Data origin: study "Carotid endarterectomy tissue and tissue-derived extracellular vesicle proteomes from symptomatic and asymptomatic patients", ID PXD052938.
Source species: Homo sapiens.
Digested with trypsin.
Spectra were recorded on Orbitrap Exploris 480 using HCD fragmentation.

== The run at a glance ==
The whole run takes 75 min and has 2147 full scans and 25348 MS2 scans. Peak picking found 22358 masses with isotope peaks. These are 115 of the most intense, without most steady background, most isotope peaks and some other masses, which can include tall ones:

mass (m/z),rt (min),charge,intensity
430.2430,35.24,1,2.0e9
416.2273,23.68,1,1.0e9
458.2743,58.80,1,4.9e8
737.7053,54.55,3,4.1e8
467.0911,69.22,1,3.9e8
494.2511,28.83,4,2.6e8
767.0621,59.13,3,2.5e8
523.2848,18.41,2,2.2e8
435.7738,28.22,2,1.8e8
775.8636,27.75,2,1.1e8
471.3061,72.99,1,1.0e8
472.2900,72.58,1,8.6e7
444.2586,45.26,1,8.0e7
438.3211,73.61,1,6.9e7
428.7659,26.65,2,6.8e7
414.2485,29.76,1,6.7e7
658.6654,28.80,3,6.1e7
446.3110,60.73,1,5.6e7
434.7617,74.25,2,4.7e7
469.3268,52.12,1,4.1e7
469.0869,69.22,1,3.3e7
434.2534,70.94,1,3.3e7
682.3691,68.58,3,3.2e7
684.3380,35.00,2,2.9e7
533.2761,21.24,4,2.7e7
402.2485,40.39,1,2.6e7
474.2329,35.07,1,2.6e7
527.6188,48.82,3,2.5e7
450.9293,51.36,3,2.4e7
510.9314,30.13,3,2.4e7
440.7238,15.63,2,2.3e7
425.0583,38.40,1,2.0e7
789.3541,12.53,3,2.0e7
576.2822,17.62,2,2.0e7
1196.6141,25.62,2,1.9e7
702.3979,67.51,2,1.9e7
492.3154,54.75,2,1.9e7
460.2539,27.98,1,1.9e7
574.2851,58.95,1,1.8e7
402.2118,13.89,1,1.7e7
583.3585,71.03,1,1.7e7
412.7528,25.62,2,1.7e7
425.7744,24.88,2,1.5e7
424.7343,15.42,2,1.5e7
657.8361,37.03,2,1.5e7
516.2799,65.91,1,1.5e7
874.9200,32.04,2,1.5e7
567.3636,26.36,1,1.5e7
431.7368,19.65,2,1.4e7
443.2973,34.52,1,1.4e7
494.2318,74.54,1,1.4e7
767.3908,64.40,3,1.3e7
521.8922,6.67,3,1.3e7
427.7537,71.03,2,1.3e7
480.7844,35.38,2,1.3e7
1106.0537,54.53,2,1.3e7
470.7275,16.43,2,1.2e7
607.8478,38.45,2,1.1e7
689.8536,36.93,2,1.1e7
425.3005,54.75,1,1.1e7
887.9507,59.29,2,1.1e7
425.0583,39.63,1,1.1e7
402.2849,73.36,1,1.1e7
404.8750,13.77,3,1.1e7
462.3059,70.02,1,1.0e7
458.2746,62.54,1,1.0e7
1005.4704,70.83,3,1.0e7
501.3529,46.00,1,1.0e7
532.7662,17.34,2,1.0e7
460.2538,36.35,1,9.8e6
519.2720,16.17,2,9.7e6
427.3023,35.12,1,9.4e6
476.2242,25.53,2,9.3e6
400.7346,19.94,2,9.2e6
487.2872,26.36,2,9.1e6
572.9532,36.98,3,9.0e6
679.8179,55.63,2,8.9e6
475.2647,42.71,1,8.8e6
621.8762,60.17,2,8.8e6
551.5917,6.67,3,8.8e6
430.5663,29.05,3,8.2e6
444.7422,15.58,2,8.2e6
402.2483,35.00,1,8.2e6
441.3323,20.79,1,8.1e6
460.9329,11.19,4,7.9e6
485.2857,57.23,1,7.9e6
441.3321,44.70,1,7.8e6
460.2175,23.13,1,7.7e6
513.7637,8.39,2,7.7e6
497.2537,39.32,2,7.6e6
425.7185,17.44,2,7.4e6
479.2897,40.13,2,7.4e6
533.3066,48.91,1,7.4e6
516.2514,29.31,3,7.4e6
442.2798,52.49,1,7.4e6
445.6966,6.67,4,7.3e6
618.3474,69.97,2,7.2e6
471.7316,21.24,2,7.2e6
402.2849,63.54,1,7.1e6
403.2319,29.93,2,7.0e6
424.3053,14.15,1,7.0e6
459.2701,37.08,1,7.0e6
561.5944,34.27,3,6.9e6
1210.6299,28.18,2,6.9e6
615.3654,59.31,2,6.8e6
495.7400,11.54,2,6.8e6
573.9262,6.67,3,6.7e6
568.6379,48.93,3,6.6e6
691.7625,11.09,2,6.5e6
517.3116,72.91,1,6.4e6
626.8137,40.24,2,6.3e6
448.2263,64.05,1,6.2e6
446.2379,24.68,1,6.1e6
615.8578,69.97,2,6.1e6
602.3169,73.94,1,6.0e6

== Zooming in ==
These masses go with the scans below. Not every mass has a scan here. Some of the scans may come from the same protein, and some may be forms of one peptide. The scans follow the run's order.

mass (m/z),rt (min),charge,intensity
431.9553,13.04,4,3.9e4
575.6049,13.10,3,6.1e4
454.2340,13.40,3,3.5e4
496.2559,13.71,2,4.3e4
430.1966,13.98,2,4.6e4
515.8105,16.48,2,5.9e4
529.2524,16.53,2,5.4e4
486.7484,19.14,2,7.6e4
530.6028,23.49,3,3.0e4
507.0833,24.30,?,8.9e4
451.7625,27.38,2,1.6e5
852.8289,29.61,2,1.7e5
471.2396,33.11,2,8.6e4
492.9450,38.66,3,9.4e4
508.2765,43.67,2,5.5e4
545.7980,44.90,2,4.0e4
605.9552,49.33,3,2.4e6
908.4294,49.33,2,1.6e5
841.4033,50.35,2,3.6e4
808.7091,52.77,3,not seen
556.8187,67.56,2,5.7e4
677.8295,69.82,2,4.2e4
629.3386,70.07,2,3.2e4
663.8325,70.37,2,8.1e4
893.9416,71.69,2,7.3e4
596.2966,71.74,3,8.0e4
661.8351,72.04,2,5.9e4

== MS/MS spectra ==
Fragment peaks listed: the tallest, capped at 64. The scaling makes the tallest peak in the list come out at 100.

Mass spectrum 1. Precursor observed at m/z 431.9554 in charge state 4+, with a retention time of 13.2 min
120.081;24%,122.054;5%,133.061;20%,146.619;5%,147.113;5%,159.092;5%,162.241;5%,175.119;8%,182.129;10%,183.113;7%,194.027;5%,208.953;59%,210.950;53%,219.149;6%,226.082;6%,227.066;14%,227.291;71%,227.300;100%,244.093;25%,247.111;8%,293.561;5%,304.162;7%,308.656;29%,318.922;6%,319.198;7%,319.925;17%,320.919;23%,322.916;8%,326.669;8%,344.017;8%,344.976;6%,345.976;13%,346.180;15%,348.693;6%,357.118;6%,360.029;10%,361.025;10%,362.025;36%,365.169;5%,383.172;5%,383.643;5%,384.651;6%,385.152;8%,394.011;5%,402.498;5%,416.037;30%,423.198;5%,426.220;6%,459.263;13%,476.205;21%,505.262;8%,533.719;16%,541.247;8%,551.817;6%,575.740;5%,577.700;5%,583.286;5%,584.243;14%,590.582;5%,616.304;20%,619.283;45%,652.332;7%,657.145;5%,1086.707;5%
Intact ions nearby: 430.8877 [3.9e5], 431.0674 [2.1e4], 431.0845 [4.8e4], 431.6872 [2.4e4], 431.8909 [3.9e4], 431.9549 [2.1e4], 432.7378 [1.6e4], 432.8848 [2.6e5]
Suggested sequence: VM(ox)VIVTDGESHDNHR (fairly high)
Protein: Integrin alpha-1 (ITGA1, P56199)
Ion assignments: 175.119 y1 | 183.113 b2-CH4SO | 247.111 b2 | 346.180 b3 | 383.172 y6^2+ | 426.220 y3 | 459.263 b4 | 476.205 y8^2+ | 533.719 y9^2+ | 541.247 y4 | 584.243 y10^2+

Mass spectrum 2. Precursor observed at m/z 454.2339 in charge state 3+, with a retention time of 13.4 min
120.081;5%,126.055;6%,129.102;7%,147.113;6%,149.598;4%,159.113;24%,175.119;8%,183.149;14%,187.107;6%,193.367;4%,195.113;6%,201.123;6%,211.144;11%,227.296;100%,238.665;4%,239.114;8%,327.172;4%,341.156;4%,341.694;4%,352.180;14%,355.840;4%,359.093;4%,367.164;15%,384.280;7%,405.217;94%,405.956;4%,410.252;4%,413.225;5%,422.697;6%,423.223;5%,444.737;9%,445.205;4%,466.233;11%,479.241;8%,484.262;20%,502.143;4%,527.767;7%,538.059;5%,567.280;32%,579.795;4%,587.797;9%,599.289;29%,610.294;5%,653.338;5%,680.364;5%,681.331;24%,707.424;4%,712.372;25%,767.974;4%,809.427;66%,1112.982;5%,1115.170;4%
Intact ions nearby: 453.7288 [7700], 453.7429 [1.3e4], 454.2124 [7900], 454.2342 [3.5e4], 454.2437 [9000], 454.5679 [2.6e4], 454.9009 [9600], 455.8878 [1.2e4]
Suggested sequence: SVTHANALTVM(diox)GK (fairly high)
Protein: Band 3 anion transport protein (SLC4A1, P02730)
Ion assignments: 129.102 y1-H2O | 147.113 y1 | 159.113 a2 | 187.107 b2 | 367.164 y3 | 466.233 y4 | 567.280 y5 | 587.797 y11^2+ | 610.294 b6 | 653.338 a7 | 680.364 y6 | 681.331 b7

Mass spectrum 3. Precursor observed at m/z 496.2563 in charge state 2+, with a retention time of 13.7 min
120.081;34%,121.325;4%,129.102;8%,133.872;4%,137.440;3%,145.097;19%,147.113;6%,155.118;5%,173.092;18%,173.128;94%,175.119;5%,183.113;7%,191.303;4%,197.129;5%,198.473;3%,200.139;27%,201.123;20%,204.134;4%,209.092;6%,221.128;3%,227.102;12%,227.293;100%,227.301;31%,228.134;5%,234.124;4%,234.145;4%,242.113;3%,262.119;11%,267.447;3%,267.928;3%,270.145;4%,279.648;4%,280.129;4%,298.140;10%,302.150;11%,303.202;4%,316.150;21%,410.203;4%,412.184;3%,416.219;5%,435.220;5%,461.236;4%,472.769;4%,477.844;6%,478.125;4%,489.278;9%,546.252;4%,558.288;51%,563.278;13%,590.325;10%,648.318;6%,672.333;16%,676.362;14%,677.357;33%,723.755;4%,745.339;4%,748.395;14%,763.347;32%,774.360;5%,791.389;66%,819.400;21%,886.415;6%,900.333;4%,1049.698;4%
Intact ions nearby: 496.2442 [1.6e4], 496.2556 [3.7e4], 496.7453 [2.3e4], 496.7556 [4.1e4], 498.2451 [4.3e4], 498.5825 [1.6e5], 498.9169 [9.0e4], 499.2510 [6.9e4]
Suggested sequence: SLDLQNSSK (high)
Protein: MAM domain-containing protein 2 (MAMDC2, Q7Z304)
Ion assignments: 129.102 y1-H2O | 147.113 y1 | 173.128 a2 | 183.113 b2-H2O | 201.123 b2 | 234.145 y2 | 298.140 b3-H2O | 316.150 b3 | 435.220 y4 | 546.252 y5-NH3 | 563.278 y5 | 676.362 y6 | 774.360 y7-NH3 | 791.389 y7

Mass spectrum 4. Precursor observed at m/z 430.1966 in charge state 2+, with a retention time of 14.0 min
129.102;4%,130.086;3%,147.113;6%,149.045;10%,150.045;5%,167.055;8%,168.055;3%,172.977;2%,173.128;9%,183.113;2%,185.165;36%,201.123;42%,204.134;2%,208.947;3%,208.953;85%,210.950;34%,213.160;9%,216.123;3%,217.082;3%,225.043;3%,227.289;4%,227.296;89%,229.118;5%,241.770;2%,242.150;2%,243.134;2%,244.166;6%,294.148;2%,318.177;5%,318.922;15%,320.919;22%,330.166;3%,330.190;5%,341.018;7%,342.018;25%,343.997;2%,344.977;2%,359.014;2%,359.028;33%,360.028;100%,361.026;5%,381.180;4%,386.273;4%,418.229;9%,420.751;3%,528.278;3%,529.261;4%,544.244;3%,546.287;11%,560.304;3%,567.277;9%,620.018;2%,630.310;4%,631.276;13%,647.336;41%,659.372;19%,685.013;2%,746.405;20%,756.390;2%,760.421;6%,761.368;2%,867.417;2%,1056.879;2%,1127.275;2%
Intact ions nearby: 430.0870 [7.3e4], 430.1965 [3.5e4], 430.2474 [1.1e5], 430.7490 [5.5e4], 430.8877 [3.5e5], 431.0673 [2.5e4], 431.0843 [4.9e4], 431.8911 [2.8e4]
Suggested sequence: DLSYSM(ox)K (fairly high)
Protein: Integrin beta-1 (ITGB1, P05556) (or a close relative)
Ion assignments: 129.102 y1-H2O | 130.086 y1-NH3 | 147.113 y1 | 201.123 a2 | 229.118 b2 | 294.148 y2 | 381.180 y3 | 544.244 y4 | 567.277 y5-CH4SO | 631.276 y5

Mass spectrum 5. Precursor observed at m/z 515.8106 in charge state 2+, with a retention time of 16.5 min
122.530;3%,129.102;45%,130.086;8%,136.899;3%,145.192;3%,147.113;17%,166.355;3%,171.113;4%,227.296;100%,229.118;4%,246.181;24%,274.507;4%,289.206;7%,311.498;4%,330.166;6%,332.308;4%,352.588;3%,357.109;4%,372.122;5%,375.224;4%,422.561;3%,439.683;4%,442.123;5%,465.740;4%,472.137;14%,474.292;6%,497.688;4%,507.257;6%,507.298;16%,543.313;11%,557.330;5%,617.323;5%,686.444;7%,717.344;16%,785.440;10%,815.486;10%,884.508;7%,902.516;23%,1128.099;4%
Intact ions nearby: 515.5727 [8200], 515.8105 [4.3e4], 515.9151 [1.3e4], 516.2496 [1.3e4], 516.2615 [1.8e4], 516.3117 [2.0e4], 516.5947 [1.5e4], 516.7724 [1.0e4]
Suggested sequence: KSELVVEVK (high)
Protein: Cell surface glycoprotein MUC18 (MCAM, P43121)
Ion assignments: 129.102 y1-H2O | 130.086 y1-NH3 | 147.113 y1 | 246.181 y2 | 330.166 SEL internal | 375.224 y3 | 474.292 y4 | 507.298 precursor-NH3^2+ | 557.330 b5 | 686.444 y6 | 785.440 b7 | 815.486 y7 | 884.508 b8 | 902.516 y8

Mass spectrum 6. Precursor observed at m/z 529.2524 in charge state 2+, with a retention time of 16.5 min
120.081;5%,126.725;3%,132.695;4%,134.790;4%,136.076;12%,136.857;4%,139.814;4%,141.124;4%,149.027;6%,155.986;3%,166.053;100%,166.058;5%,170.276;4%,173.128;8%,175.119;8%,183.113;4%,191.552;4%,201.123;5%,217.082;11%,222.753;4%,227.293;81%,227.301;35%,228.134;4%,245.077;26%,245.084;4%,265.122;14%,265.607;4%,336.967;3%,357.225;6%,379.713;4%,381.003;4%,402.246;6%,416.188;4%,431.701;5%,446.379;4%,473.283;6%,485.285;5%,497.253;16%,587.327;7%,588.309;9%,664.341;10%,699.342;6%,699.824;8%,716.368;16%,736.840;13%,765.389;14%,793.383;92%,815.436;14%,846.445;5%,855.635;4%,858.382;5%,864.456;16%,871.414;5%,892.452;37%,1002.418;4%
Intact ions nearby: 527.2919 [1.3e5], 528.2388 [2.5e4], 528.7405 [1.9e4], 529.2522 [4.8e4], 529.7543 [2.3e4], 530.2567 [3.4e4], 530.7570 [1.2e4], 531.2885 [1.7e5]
Suggested sequence: SIRSGYEVM(ox) (high)
Protein: CD63 antigen (CD63, P08962)
Ion assignments: 136.076 imm(Y) | 166.053 y1 | 173.128 a2 | 183.113 b2-H2O | 201.123 b2 | 265.122 y2 | 357.225 b3 | 497.253 precursor-CH4SO^2+ | 664.341 b6 | 765.389 a7 | 793.383 b7 | 864.456 a8 | 892.452 b8

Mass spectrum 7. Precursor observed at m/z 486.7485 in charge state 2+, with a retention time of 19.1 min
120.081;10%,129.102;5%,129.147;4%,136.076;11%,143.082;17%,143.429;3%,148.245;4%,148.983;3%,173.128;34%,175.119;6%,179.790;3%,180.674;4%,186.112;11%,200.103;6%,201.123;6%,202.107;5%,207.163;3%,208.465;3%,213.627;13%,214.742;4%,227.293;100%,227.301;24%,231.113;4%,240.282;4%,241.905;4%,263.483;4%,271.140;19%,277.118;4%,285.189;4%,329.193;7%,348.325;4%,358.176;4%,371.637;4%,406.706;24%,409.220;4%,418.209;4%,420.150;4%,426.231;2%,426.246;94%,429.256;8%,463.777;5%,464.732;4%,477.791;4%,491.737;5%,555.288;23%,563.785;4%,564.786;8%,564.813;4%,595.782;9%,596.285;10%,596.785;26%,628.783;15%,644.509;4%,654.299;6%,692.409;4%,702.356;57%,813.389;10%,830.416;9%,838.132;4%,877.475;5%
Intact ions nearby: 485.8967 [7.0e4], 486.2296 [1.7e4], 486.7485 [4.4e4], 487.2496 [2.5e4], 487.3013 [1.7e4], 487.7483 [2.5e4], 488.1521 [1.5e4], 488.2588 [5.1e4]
Suggested sequence: AAQFEPPGR (high)
Protein: Low affinity immunoglobulin gamma Fc region receptor II-a (FCGR2A, P12318) (or a close relative)
Ion assignments: 120.081 imm(F) | 143.082 b2 | 175.119 y1 | 200.103 AQ internal | 213.627 y4^2+ | 271.140 b3 | 277.118 FE internal | 329.193 y3 | 406.706 y7-H2O^2+ | 409.220 y4-NH3 | 418.209 b4 | 426.246 y4 | 555.288 y5 | 702.356 y6 | 813.389 y7-NH3 | 830.416 y7

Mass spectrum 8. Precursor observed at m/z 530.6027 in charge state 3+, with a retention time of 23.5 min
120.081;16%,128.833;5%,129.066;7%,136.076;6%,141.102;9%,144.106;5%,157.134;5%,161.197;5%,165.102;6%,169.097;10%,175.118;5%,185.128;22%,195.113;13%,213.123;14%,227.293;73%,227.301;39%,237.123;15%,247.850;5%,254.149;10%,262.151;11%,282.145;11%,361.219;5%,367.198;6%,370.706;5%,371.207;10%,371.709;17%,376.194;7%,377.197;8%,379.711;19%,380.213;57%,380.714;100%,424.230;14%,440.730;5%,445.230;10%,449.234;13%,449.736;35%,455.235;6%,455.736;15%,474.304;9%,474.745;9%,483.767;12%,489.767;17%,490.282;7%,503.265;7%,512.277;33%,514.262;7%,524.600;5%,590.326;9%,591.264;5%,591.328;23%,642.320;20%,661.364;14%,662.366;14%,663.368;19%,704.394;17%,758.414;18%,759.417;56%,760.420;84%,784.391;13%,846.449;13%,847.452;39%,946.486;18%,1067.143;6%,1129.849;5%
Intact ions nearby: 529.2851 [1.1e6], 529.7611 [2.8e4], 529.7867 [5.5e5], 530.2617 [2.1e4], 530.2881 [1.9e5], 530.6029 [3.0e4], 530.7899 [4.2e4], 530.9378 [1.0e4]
Suggested sequence: ERLDQPM(ox)TEIVSR (fairly high)
Protein: Ubiquitin-like modifier-activating enzyme 1 (UBA1, P22314)
Ion assignments: 175.118 y1 | 262.151 y2 | 361.219 y3 | 474.304 y4 | 474.745 y8^2+ | 514.262 b4 | 524.600 precursor-H2O^3+ | 642.320 b5 | 704.394 y6

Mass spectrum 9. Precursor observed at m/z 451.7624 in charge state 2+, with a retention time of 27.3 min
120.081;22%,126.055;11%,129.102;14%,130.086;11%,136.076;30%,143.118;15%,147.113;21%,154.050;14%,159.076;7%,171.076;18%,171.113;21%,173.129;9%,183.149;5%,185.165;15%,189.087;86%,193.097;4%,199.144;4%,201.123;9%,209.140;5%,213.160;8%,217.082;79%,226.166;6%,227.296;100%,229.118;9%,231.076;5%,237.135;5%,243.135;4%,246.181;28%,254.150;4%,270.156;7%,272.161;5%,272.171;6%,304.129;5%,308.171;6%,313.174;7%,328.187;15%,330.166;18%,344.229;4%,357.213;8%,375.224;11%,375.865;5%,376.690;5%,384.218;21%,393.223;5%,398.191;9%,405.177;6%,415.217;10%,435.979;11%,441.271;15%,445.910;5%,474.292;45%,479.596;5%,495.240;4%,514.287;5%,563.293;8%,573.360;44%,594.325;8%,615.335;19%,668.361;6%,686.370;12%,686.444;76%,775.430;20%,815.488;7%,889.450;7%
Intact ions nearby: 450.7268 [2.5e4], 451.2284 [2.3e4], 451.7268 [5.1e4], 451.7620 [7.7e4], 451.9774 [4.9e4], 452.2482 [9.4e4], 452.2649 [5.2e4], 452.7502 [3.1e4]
Relative to scan 5, this peptide measures about 128.10 Da lighter. Shared peaks include that scan's y1, y2, y3, y4, y6 and y7.
Suggested sequence: SELVVEVK (high)
Protein: Cell surface glycoprotein MUC18 (MCAM, P43121)
Ion assignments: 129.102 y1-H2O | 130.086 y1-NH3 | 147.113 y1 | 185.165 LV-CO internal | 189.087 a2 | 199.144 VV internal | 201.123 VE-CO internal | 213.160 LV internal | 217.082 b2 | 229.118 VE internal | 243.135 EL internal | 246.181 y2 | 328.187 VVE internal | 330.166 b3 | 357.213 y3-H2O | 375.224 y3 | 441.271 ELVV internal | 474.292 y4 | 573.360 y5 | 686.444 y6 | 815.488 y7

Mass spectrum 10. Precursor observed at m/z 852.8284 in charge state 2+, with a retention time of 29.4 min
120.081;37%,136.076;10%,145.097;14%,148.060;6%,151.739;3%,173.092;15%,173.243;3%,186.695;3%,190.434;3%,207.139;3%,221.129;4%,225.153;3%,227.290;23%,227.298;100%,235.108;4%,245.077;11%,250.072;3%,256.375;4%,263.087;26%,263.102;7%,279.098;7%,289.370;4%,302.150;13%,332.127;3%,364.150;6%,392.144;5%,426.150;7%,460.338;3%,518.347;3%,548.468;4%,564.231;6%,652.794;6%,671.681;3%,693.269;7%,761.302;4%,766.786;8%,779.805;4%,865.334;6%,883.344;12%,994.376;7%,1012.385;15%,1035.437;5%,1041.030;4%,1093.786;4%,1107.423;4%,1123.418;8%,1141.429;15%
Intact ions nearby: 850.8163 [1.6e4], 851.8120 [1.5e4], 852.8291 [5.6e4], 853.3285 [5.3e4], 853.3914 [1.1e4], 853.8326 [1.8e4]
Suggested sequence: ATFDEEEGRDEYDE (high)
Protein: Band 3 anion transport protein (SLC4A1, P02730)
Ion assignments: 120.081 imm(F) | 136.076 imm(Y) | 145.097 a2 | 148.060 y1 | 173.092 b2 | 235.108 FD-CO internal | 245.077 y2-H2O | 263.087 y2 | 263.102 FD internal | 279.098 YD internal | 302.150 b3-H2O | 364.150 TFD internal | 392.144 FDE internal | 426.150 y3 | 564.231 b5 | 693.269 b6 | 766.786 y12^2+ | 865.334 y7-H2O | 883.344 y7 | 994.376 y8-H2O | 1012.385 y8 | 1035.437 b9 | 1123.418 y9-H2O | 1141.429 y9

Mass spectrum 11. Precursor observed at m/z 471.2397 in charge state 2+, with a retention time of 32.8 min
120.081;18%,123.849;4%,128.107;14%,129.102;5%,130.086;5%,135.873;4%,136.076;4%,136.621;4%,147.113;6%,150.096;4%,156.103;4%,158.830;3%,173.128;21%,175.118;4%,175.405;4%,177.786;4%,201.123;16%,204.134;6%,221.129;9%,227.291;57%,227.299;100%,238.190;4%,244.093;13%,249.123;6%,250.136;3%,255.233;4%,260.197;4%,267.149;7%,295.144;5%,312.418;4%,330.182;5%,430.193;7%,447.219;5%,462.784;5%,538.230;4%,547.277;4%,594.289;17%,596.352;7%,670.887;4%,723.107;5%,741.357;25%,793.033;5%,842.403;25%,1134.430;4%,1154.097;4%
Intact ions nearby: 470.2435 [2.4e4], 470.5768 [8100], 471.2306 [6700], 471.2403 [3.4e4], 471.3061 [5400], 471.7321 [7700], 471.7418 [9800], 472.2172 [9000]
Suggested sequence: VTFFQN(deam)GK (fairly high)
Protein: Low affinity immunoglobulin gamma Fc region receptor II-a (FCGR2A, P12318) (or a close relative)
Ion assignments: 120.081 imm(F) | 129.102 y1-H2O | 130.086 y1-NH3 | 147.113 y1 | 173.128 a2 | 201.123 b2 | 204.134 y2 | 330.182 b3-H2O | 430.193 y4-NH3 | 447.219 y4 | 538.230 FFQN(deam) internal | 594.289 y5 | 741.357 y6 | 842.403 y7

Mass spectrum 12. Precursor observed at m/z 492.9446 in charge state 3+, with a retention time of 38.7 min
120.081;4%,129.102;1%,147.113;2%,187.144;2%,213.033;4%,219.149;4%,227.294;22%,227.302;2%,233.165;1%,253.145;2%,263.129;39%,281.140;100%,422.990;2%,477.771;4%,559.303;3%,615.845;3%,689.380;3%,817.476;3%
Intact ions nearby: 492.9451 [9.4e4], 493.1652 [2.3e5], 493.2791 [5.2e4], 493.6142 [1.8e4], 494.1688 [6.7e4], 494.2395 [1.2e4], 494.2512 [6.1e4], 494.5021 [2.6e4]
Suggested sequence: VFIYHGSSLGVVAK (fairly high)
Protein: Integrin alpha-7 (ITGA7, Q13683)
Ion assignments: 120.081 imm(F) | 129.102 y1-H2O | 147.113 y1 | 219.149 a2 | 477.771 y10^2+ | 559.303 y11^2+ | 615.845 y12^2+ | 689.380 y13^2+ | 817.476 y9

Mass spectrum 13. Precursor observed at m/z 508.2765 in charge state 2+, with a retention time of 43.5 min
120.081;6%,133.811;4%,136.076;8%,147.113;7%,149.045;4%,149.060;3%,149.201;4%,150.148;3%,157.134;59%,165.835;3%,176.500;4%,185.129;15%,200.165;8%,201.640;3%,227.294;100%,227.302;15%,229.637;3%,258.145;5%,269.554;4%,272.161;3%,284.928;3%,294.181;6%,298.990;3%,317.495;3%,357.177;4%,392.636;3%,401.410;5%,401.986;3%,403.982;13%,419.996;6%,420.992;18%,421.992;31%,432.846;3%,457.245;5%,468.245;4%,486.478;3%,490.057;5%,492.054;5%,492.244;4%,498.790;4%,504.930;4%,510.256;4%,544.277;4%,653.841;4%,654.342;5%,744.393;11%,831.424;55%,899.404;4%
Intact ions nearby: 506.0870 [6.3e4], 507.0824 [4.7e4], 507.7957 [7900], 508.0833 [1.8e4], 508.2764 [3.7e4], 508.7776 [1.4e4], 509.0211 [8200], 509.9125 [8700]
Suggested sequence: ALSSLSYFK (high)
Protein: Aminopeptidase N (ANPEP, P15144)
Ion assignments: 120.081 imm(F) | 136.076 imm(Y) | 147.113 y1 | 157.134 a2 | 185.129 b2 | 272.161 b3 | 294.181 y2 | 457.245 y3 | 544.277 y4 | 744.393 y6 | 831.424 y7

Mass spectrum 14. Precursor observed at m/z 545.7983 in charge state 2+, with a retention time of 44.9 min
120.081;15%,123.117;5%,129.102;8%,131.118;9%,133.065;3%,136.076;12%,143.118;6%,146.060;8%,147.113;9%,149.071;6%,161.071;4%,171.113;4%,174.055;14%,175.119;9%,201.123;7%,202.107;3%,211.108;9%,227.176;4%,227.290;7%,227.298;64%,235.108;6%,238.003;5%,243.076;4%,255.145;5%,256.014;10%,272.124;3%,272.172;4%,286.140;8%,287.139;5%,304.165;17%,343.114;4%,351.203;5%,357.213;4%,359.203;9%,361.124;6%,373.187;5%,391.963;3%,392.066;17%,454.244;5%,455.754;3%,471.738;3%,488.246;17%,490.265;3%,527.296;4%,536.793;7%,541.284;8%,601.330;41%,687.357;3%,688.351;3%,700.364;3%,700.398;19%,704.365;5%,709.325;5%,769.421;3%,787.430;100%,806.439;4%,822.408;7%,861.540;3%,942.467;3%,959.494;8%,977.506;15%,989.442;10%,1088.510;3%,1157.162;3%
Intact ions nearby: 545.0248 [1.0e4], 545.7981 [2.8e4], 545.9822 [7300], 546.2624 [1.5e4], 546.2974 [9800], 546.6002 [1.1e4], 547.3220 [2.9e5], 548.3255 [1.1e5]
Suggested sequence: IW(kyn)SVLESPR (fairly high)
Protein: MAM domain-containing protein 2 (MAMDC2, Q7Z304)
Ion assignments: 175.119 y1 | 255.145 y2-NH3 | 272.172 y2 | 304.165 b2 | 359.203 y3 | 373.187 b3-H2O | 488.246 y4 | 490.265 b4 | 536.793 precursor-H2O^2+ | 601.330 y5 | 700.398 y6 | 769.421 y7-H2O | 787.430 y7 | 959.494 y8-H2O | 977.506 y8

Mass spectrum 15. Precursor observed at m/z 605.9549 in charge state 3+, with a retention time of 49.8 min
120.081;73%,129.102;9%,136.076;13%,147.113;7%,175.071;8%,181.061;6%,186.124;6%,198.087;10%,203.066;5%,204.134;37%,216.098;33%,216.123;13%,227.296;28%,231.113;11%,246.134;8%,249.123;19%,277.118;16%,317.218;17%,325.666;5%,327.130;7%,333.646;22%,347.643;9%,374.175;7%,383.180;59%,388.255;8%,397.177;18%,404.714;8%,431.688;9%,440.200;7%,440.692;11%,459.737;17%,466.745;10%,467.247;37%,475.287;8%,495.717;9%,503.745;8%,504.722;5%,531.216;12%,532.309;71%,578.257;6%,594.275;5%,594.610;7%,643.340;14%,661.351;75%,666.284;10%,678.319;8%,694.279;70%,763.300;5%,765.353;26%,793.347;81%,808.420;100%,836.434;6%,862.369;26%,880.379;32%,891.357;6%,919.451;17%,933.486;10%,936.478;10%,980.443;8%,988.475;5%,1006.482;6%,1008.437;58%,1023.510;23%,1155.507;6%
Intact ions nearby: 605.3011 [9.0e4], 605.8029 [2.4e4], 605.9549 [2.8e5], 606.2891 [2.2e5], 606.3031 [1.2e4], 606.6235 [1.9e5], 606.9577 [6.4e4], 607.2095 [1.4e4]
Suggested sequence: DSGRDYVSQFEGSALGK (high)
Protein: Apolipoprotein A-I (APOA1, P02647)
Ion assignments: 120.081 imm(F) | 129.102 y1-H2O | 136.076 imm(Y) | 147.113 y1 | 175.071 a2 | 186.124 y2-H2O | 198.087 SQ-H2O internal | 203.066 b2 | 204.134 y2 | 216.098 SQ internal | 249.123 FE-CO internal | 277.118 FE internal | 317.218 y3 | 347.643 b6^2+ | 388.255 y4 | 397.177 b7^2+ | 404.714 y8^2+ | 431.688 b8-H2O^2+ | 440.692 b8^2+ | 459.737 y9-H2O^2+ | 475.287 y5 | 495.717 b9-H2O^2+ | 503.745 y10-NH3^2+ | 504.722 b9^2+ | 531.216 b5 | 532.309 y6 | 578.257 b10^2+ | 643.340 y7-H2O | 661.351 y7 | 666.284 a6 | 694.279 b6 | 765.353 a7 | 793.347 b7 | 808.420 y8 | 862.369 b8-H2O | 880.379 b8 | 919.451 y9-NH3 | 936.478 y9 | 980.443 a9 | 1006.482 y10-NH3 | 1008.437 b9 | 1023.510 y10 | 1155.507 b10

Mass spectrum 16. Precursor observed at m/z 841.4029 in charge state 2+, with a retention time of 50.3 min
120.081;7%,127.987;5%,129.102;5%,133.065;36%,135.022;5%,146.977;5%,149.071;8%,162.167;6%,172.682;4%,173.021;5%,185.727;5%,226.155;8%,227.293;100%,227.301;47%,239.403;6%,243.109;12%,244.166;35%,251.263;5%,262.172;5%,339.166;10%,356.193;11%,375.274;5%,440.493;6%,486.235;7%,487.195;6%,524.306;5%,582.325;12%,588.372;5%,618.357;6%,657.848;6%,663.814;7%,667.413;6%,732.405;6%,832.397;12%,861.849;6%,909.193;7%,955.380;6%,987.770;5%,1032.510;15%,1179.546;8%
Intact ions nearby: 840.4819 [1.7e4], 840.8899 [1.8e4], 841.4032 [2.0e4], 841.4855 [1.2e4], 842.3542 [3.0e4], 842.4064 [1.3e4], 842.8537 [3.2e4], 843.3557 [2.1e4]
Suggested sequence: QNLFM(ox)GENQFNVPK (fairly high)
Protein: Pantetheinase (VNN1, O95497)
Ion assignments: 120.081 imm(F) | 129.102 y1-H2O | 226.155 y2-H2O | 243.109 b2 | 244.166 y2 | 339.166 b3-NH3 | 356.193 b3 | 486.235 b4-NH3 | 663.814 y11^2+ | 732.405 y6 | 832.397 precursor-H2O^2+ | 1032.510 y9 | 1179.546 y10

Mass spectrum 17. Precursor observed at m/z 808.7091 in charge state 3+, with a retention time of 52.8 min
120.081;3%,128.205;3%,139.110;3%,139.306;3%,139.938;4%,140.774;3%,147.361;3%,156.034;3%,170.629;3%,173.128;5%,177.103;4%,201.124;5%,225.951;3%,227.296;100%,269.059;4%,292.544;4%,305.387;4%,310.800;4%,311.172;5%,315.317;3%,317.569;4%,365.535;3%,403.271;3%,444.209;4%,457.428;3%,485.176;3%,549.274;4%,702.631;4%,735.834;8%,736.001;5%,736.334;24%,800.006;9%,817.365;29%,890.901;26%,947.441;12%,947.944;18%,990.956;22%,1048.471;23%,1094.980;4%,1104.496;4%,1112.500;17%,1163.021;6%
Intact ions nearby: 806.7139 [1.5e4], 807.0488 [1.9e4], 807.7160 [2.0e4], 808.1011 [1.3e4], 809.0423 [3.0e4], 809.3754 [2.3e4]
Suggested sequence: VTQDSLFYSSNEFEEYPGRR (fairly high)
Protein: Prolyl endopeptidase FAP (FAP, Q12884)
Ion assignments: 120.081 imm(F) | 173.128 a2 | 201.124 b2 | 311.172 b3-H2O | 444.209 b4 | 735.834 y12^2+ | 817.365 y13^2+ | 890.901 y14^2+ | 947.441 y15^2+ | 947.944 y15^2+ M+1 | 990.956 y16^2+ | 1048.471 y17^2+ | 1112.500 y18^2+ | 1163.021 y19^2+

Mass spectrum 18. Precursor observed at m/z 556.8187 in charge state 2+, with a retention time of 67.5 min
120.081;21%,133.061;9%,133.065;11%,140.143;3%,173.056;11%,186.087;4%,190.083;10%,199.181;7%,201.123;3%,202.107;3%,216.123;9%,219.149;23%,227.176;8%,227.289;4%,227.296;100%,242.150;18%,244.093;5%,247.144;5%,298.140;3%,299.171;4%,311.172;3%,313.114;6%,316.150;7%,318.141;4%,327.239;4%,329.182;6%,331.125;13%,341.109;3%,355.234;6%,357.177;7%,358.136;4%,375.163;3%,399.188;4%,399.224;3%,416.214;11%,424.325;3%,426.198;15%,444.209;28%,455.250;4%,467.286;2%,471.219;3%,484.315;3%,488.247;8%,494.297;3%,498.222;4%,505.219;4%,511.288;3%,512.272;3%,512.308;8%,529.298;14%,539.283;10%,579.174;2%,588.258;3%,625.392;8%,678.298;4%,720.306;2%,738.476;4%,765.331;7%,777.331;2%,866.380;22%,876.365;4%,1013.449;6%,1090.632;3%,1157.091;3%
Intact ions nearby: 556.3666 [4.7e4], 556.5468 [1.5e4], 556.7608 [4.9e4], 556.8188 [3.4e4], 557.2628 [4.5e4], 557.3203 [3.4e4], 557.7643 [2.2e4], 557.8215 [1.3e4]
Suggested sequence: ILIEGVLGQGN (fairly high)
Protein: MAM domain-containing protein 2 (MAMDC2, Q7Z304)
Ion assignments: 133.061 y1 | 173.056 y2-NH3 | 190.083 y2 | 199.181 a2 | 227.176 b2 | 318.141 y3 | 358.136 y4-NH3 | 375.163 y4 | 471.219 y5-NH3 | 488.247 y5 | 625.392 b6 | 738.476 b7

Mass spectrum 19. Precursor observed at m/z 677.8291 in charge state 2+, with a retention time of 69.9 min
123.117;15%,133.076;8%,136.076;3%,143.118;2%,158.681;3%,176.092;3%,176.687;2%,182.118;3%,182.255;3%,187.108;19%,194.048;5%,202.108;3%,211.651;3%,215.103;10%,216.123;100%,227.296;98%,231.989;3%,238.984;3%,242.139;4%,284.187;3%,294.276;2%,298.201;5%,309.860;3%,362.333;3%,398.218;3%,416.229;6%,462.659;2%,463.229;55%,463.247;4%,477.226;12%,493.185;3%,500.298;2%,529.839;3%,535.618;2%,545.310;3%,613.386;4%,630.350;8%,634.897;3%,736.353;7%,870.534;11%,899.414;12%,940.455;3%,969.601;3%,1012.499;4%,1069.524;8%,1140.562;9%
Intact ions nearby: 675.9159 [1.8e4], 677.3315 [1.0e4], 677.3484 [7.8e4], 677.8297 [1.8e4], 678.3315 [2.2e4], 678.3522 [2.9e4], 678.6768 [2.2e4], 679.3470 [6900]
Suggested sequence: DVAGLYEEIW(diox)K (medium)
Protein: MAM domain-containing protein 2 (MAMDC2, Q7Z304), if the peptide is right
Ion assignments: 136.076 imm(Y) | 187.108 a2 | 215.103 b2 | 736.353 y5 | 899.414 y6 | 1012.499 y7 | 1069.524 y8 | 1140.562 y9

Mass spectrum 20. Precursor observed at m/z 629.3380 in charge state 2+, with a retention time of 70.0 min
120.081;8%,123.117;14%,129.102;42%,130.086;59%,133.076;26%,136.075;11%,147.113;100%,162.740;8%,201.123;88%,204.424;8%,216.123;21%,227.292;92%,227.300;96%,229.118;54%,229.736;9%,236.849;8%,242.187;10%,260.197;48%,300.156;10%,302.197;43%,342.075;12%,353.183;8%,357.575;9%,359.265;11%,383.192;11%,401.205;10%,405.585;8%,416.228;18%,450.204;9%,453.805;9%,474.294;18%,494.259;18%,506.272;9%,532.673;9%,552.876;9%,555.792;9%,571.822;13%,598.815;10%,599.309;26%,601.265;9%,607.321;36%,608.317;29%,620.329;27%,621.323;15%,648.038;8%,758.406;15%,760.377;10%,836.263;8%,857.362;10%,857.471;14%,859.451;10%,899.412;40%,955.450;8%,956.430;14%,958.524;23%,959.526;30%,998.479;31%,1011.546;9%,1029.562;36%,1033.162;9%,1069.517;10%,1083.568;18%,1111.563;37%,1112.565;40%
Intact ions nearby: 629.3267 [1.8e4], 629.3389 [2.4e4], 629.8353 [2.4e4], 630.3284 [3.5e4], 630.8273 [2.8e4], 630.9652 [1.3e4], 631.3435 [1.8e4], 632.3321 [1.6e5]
Suggested sequence: DLATVYVDVLK with a sodium ion in place of a proton (+21.982 Da); the site is not settled (fairly high)
Protein: Apolipoprotein A-I (APOA1, P02647)
Ion assignments: 129.102 y1-H2O | 130.086 y1-NH3 | 136.075 imm(Y) | 147.113 y1 | 201.123 a2 | 229.118 b2 | 242.187 y2-H2O | 260.197 y2 | 300.156 b3 | 359.265 y3 | 383.192 b4-H2O | 401.205 b4 | 571.822 y10^2+ | 620.329 precursor-H2O^2+ | 758.406 y6 | 857.471 y7 | 899.412 b8 | 958.524 y8 | 998.479 b9 | 1011.546 y9-H2O | 1029.562 y9 | 1083.568 a10 | 1111.563 b10 | 1112.565 b10 M+1

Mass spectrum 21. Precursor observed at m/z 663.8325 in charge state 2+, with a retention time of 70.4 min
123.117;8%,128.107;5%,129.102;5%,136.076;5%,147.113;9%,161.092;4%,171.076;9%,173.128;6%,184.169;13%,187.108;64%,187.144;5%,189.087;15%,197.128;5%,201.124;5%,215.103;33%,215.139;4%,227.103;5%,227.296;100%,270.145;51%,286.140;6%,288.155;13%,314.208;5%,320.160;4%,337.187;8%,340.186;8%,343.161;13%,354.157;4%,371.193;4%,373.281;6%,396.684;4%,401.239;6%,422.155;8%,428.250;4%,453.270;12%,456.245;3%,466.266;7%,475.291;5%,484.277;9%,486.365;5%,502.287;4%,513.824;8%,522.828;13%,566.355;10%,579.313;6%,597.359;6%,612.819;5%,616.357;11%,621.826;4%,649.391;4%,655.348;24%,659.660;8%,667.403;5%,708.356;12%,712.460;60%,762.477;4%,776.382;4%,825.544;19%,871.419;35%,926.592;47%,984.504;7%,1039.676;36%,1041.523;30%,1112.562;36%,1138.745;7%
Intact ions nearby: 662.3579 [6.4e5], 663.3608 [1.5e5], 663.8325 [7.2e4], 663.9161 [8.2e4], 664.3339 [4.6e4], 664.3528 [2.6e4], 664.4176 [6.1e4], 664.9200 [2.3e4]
Suggested sequence: DVAGLYEEIW(kyn)K (fairly high)
Protein: MAM domain-containing protein 2 (MAMDC2, Q7Z304)
Ion assignments: 129.102 y1-H2O | 136.076 imm(Y) | 147.113 y1 | 187.108 a2 | 215.103 b2 | 286.140 b3 | 320.160 y2-NH3 | 337.187 y2 | 343.161 b4 | 422.155 YEE internal | 428.250 a5 | 456.245 b5 | 579.313 y4 | 708.356 y5 | 871.419 y6 | 984.504 y7 | 1041.523 y8 | 1112.562 y9

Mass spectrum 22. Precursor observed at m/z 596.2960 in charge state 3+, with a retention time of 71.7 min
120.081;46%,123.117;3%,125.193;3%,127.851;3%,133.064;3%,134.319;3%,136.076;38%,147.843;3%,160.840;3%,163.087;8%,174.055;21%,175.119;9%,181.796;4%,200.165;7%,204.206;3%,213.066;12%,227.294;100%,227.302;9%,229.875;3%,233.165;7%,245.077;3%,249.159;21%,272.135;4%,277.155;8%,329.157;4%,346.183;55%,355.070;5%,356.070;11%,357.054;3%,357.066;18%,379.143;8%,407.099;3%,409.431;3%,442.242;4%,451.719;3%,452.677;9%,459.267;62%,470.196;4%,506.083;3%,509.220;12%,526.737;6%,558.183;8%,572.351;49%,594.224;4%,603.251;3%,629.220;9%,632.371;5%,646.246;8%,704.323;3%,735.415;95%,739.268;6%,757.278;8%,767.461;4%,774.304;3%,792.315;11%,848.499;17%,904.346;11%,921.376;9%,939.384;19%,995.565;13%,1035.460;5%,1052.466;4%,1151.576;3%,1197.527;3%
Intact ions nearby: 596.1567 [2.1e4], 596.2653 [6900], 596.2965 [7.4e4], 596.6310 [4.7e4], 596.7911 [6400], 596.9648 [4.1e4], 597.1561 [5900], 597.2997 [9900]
Suggested sequence: W(kyn)GTDEAQFIYILGNR (fairly high)
Protein: Annexin A6 (ANXA6, P08133)
Ion assignments: 120.081 imm(F) | 136.076 imm(Y) | 163.087 a1 | 175.119 y1 | 245.077 DE internal | 249.159 IY-CO internal | 272.135 y2-NH3 | 277.155 IY internal | 329.157 y3-NH3 | 346.183 y3 | 442.242 y4-NH3 | 459.267 y4 | 572.351 y5 | 646.246 b6-H2O | 735.415 y6 | 774.304 b7-H2O | 792.315 b7 | 848.499 y7 | 921.376 b8-H2O | 939.384 b8 | 995.565 y8 | 1052.466 b9 | 1197.527 b10-H2O

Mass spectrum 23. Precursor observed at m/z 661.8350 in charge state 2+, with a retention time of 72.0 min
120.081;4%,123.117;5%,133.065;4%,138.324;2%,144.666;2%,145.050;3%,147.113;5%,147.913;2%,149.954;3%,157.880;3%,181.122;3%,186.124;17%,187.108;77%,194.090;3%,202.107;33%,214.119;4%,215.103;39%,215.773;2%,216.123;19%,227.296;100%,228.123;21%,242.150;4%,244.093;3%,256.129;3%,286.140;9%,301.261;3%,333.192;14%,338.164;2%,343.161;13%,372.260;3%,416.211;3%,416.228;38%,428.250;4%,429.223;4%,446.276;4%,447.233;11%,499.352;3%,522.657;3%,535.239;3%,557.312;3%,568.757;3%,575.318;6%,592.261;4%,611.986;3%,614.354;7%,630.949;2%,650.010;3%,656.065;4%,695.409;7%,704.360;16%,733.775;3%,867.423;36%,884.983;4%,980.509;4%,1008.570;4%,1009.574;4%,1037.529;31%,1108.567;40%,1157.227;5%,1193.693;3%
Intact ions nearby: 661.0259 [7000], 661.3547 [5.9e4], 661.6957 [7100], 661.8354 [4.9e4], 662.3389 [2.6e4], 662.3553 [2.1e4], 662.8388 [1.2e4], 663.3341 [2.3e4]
Relative to scan 21, the neutral mass is about 3.99 Da lighter. The peaks in common include scan 21's b2, b3, b4 and y1. Moved by the same mass: that scan's y2 to 333.192, y4 to 575.318, y5 to 704.360, y6 to 867.423, y7 to 980.509.
Suggested sequence: DVAGLYEEIWK (high)
Protein: MAM domain-containing protein 2 (MAMDC2, Q7Z304)
Ion assignments: 147.113 y1 | 187.108 a2 | 215.103 b2 | 242.150 AGL internal | 286.140 b3 | 333.192 y2 | 343.161 b4 | 446.276 y3 | 535.239 LYEE internal | 557.312 y4-H2O | 575.318 y4 | 704.360 y5 | 867.423 y6 | 980.509 y7 | 1037.529 y8 | 1108.567 y9

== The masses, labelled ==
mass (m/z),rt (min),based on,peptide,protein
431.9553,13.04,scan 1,VM(ox)VIVTDGESHDNHR,ITGA1
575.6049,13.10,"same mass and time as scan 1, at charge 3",VM(ox)VIVTDGESHDNHR,ITGA1
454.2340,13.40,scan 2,SVTHANALTVM(diox)GK,SLC4A1
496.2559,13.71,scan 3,SLDLQNSSK,MAMDC2
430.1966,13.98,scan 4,DLSYSM(ox)K,ITGB1 (or a close relative)
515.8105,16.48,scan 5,KSELVVEVK,MCAM
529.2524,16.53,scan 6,SIRSGYEVM(ox),CD63
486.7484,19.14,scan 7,AAQFEPPGR,FCGR2A (or a close relative)
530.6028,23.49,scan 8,ERLDQPM(ox)TEIVSR,UBA1
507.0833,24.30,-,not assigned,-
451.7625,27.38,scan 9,SELVVEVK,MCAM
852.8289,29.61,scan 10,ATFDEEEGRDEYDE,SLC4A1
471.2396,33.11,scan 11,VTFFQN(deam)GK,FCGR2A (or a close relative)
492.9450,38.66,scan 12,VFIYHGSSLGVVAK,ITGA7
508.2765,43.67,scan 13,ALSSLSYFK,ANPEP
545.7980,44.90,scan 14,IW(kyn)SVLESPR,MAMDC2
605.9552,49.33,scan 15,DSGRDYVSQFEGSALGK,APOA1
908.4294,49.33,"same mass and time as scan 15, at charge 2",DSGRDYVSQFEGSALGK,APOA1
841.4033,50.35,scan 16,QNLFM(ox)GENQFNVPK,VNN1
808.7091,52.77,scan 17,VTQDSLFYSSNEFEEYPGRR,FAP
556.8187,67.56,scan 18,ILIEGVLGQGN,MAMDC2
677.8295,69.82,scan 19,DVAGLYEEIW(diox)K (uncertain),"MAMDC2, if the peptide is right"
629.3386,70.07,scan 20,DLATVYVDVLK + a sodium ion in place of a proton (+21.982 Da) (site open),APOA1
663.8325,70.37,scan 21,DVAGLYEEIW(kyn)K,MAMDC2
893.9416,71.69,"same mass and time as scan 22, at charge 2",W(kyn)GTDEAQFIYILGNR,ANXA6
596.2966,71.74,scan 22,W(kyn)GTDEAQFIYILGNR,ANXA6
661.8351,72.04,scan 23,DVAGLYEEIWK,MAMDC2

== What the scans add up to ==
- Scans 2 and 10: 2 peptides of Band 3 anion transport protein (SLC4A1, P02730). These scans cover residues 731-743 and 893-906 of its 911 residues.
- Scans 3, 14, 18, 21 and 23: 4 peptides of MAM domain-containing protein 2 (MAMDC2, Q7Z304). These scans cover residues 129-137, 141-151, 267-277 and 443-451 of its 686 residues. Scan 19 may belong here too.
- Scans 5 and 9: 2 peptides of Cell surface glycoprotein MUC18 (MCAM, P43121). These scans cover residues 605-613 of its 646 residues.
- Scans 7 and 11: 2 peptides of Low affinity immunoglobulin gamma Fc region receptor II-a (FCGR2A, P12318). These scans cover residues 154-161 and 256-264 of its 317 residues. Each could also come from a close relative.
- Scans 15 and 20: 2 peptides of Apolipoprotein A-I (APOA1, P02647). These scans cover residues 37-64 of its 267 residues.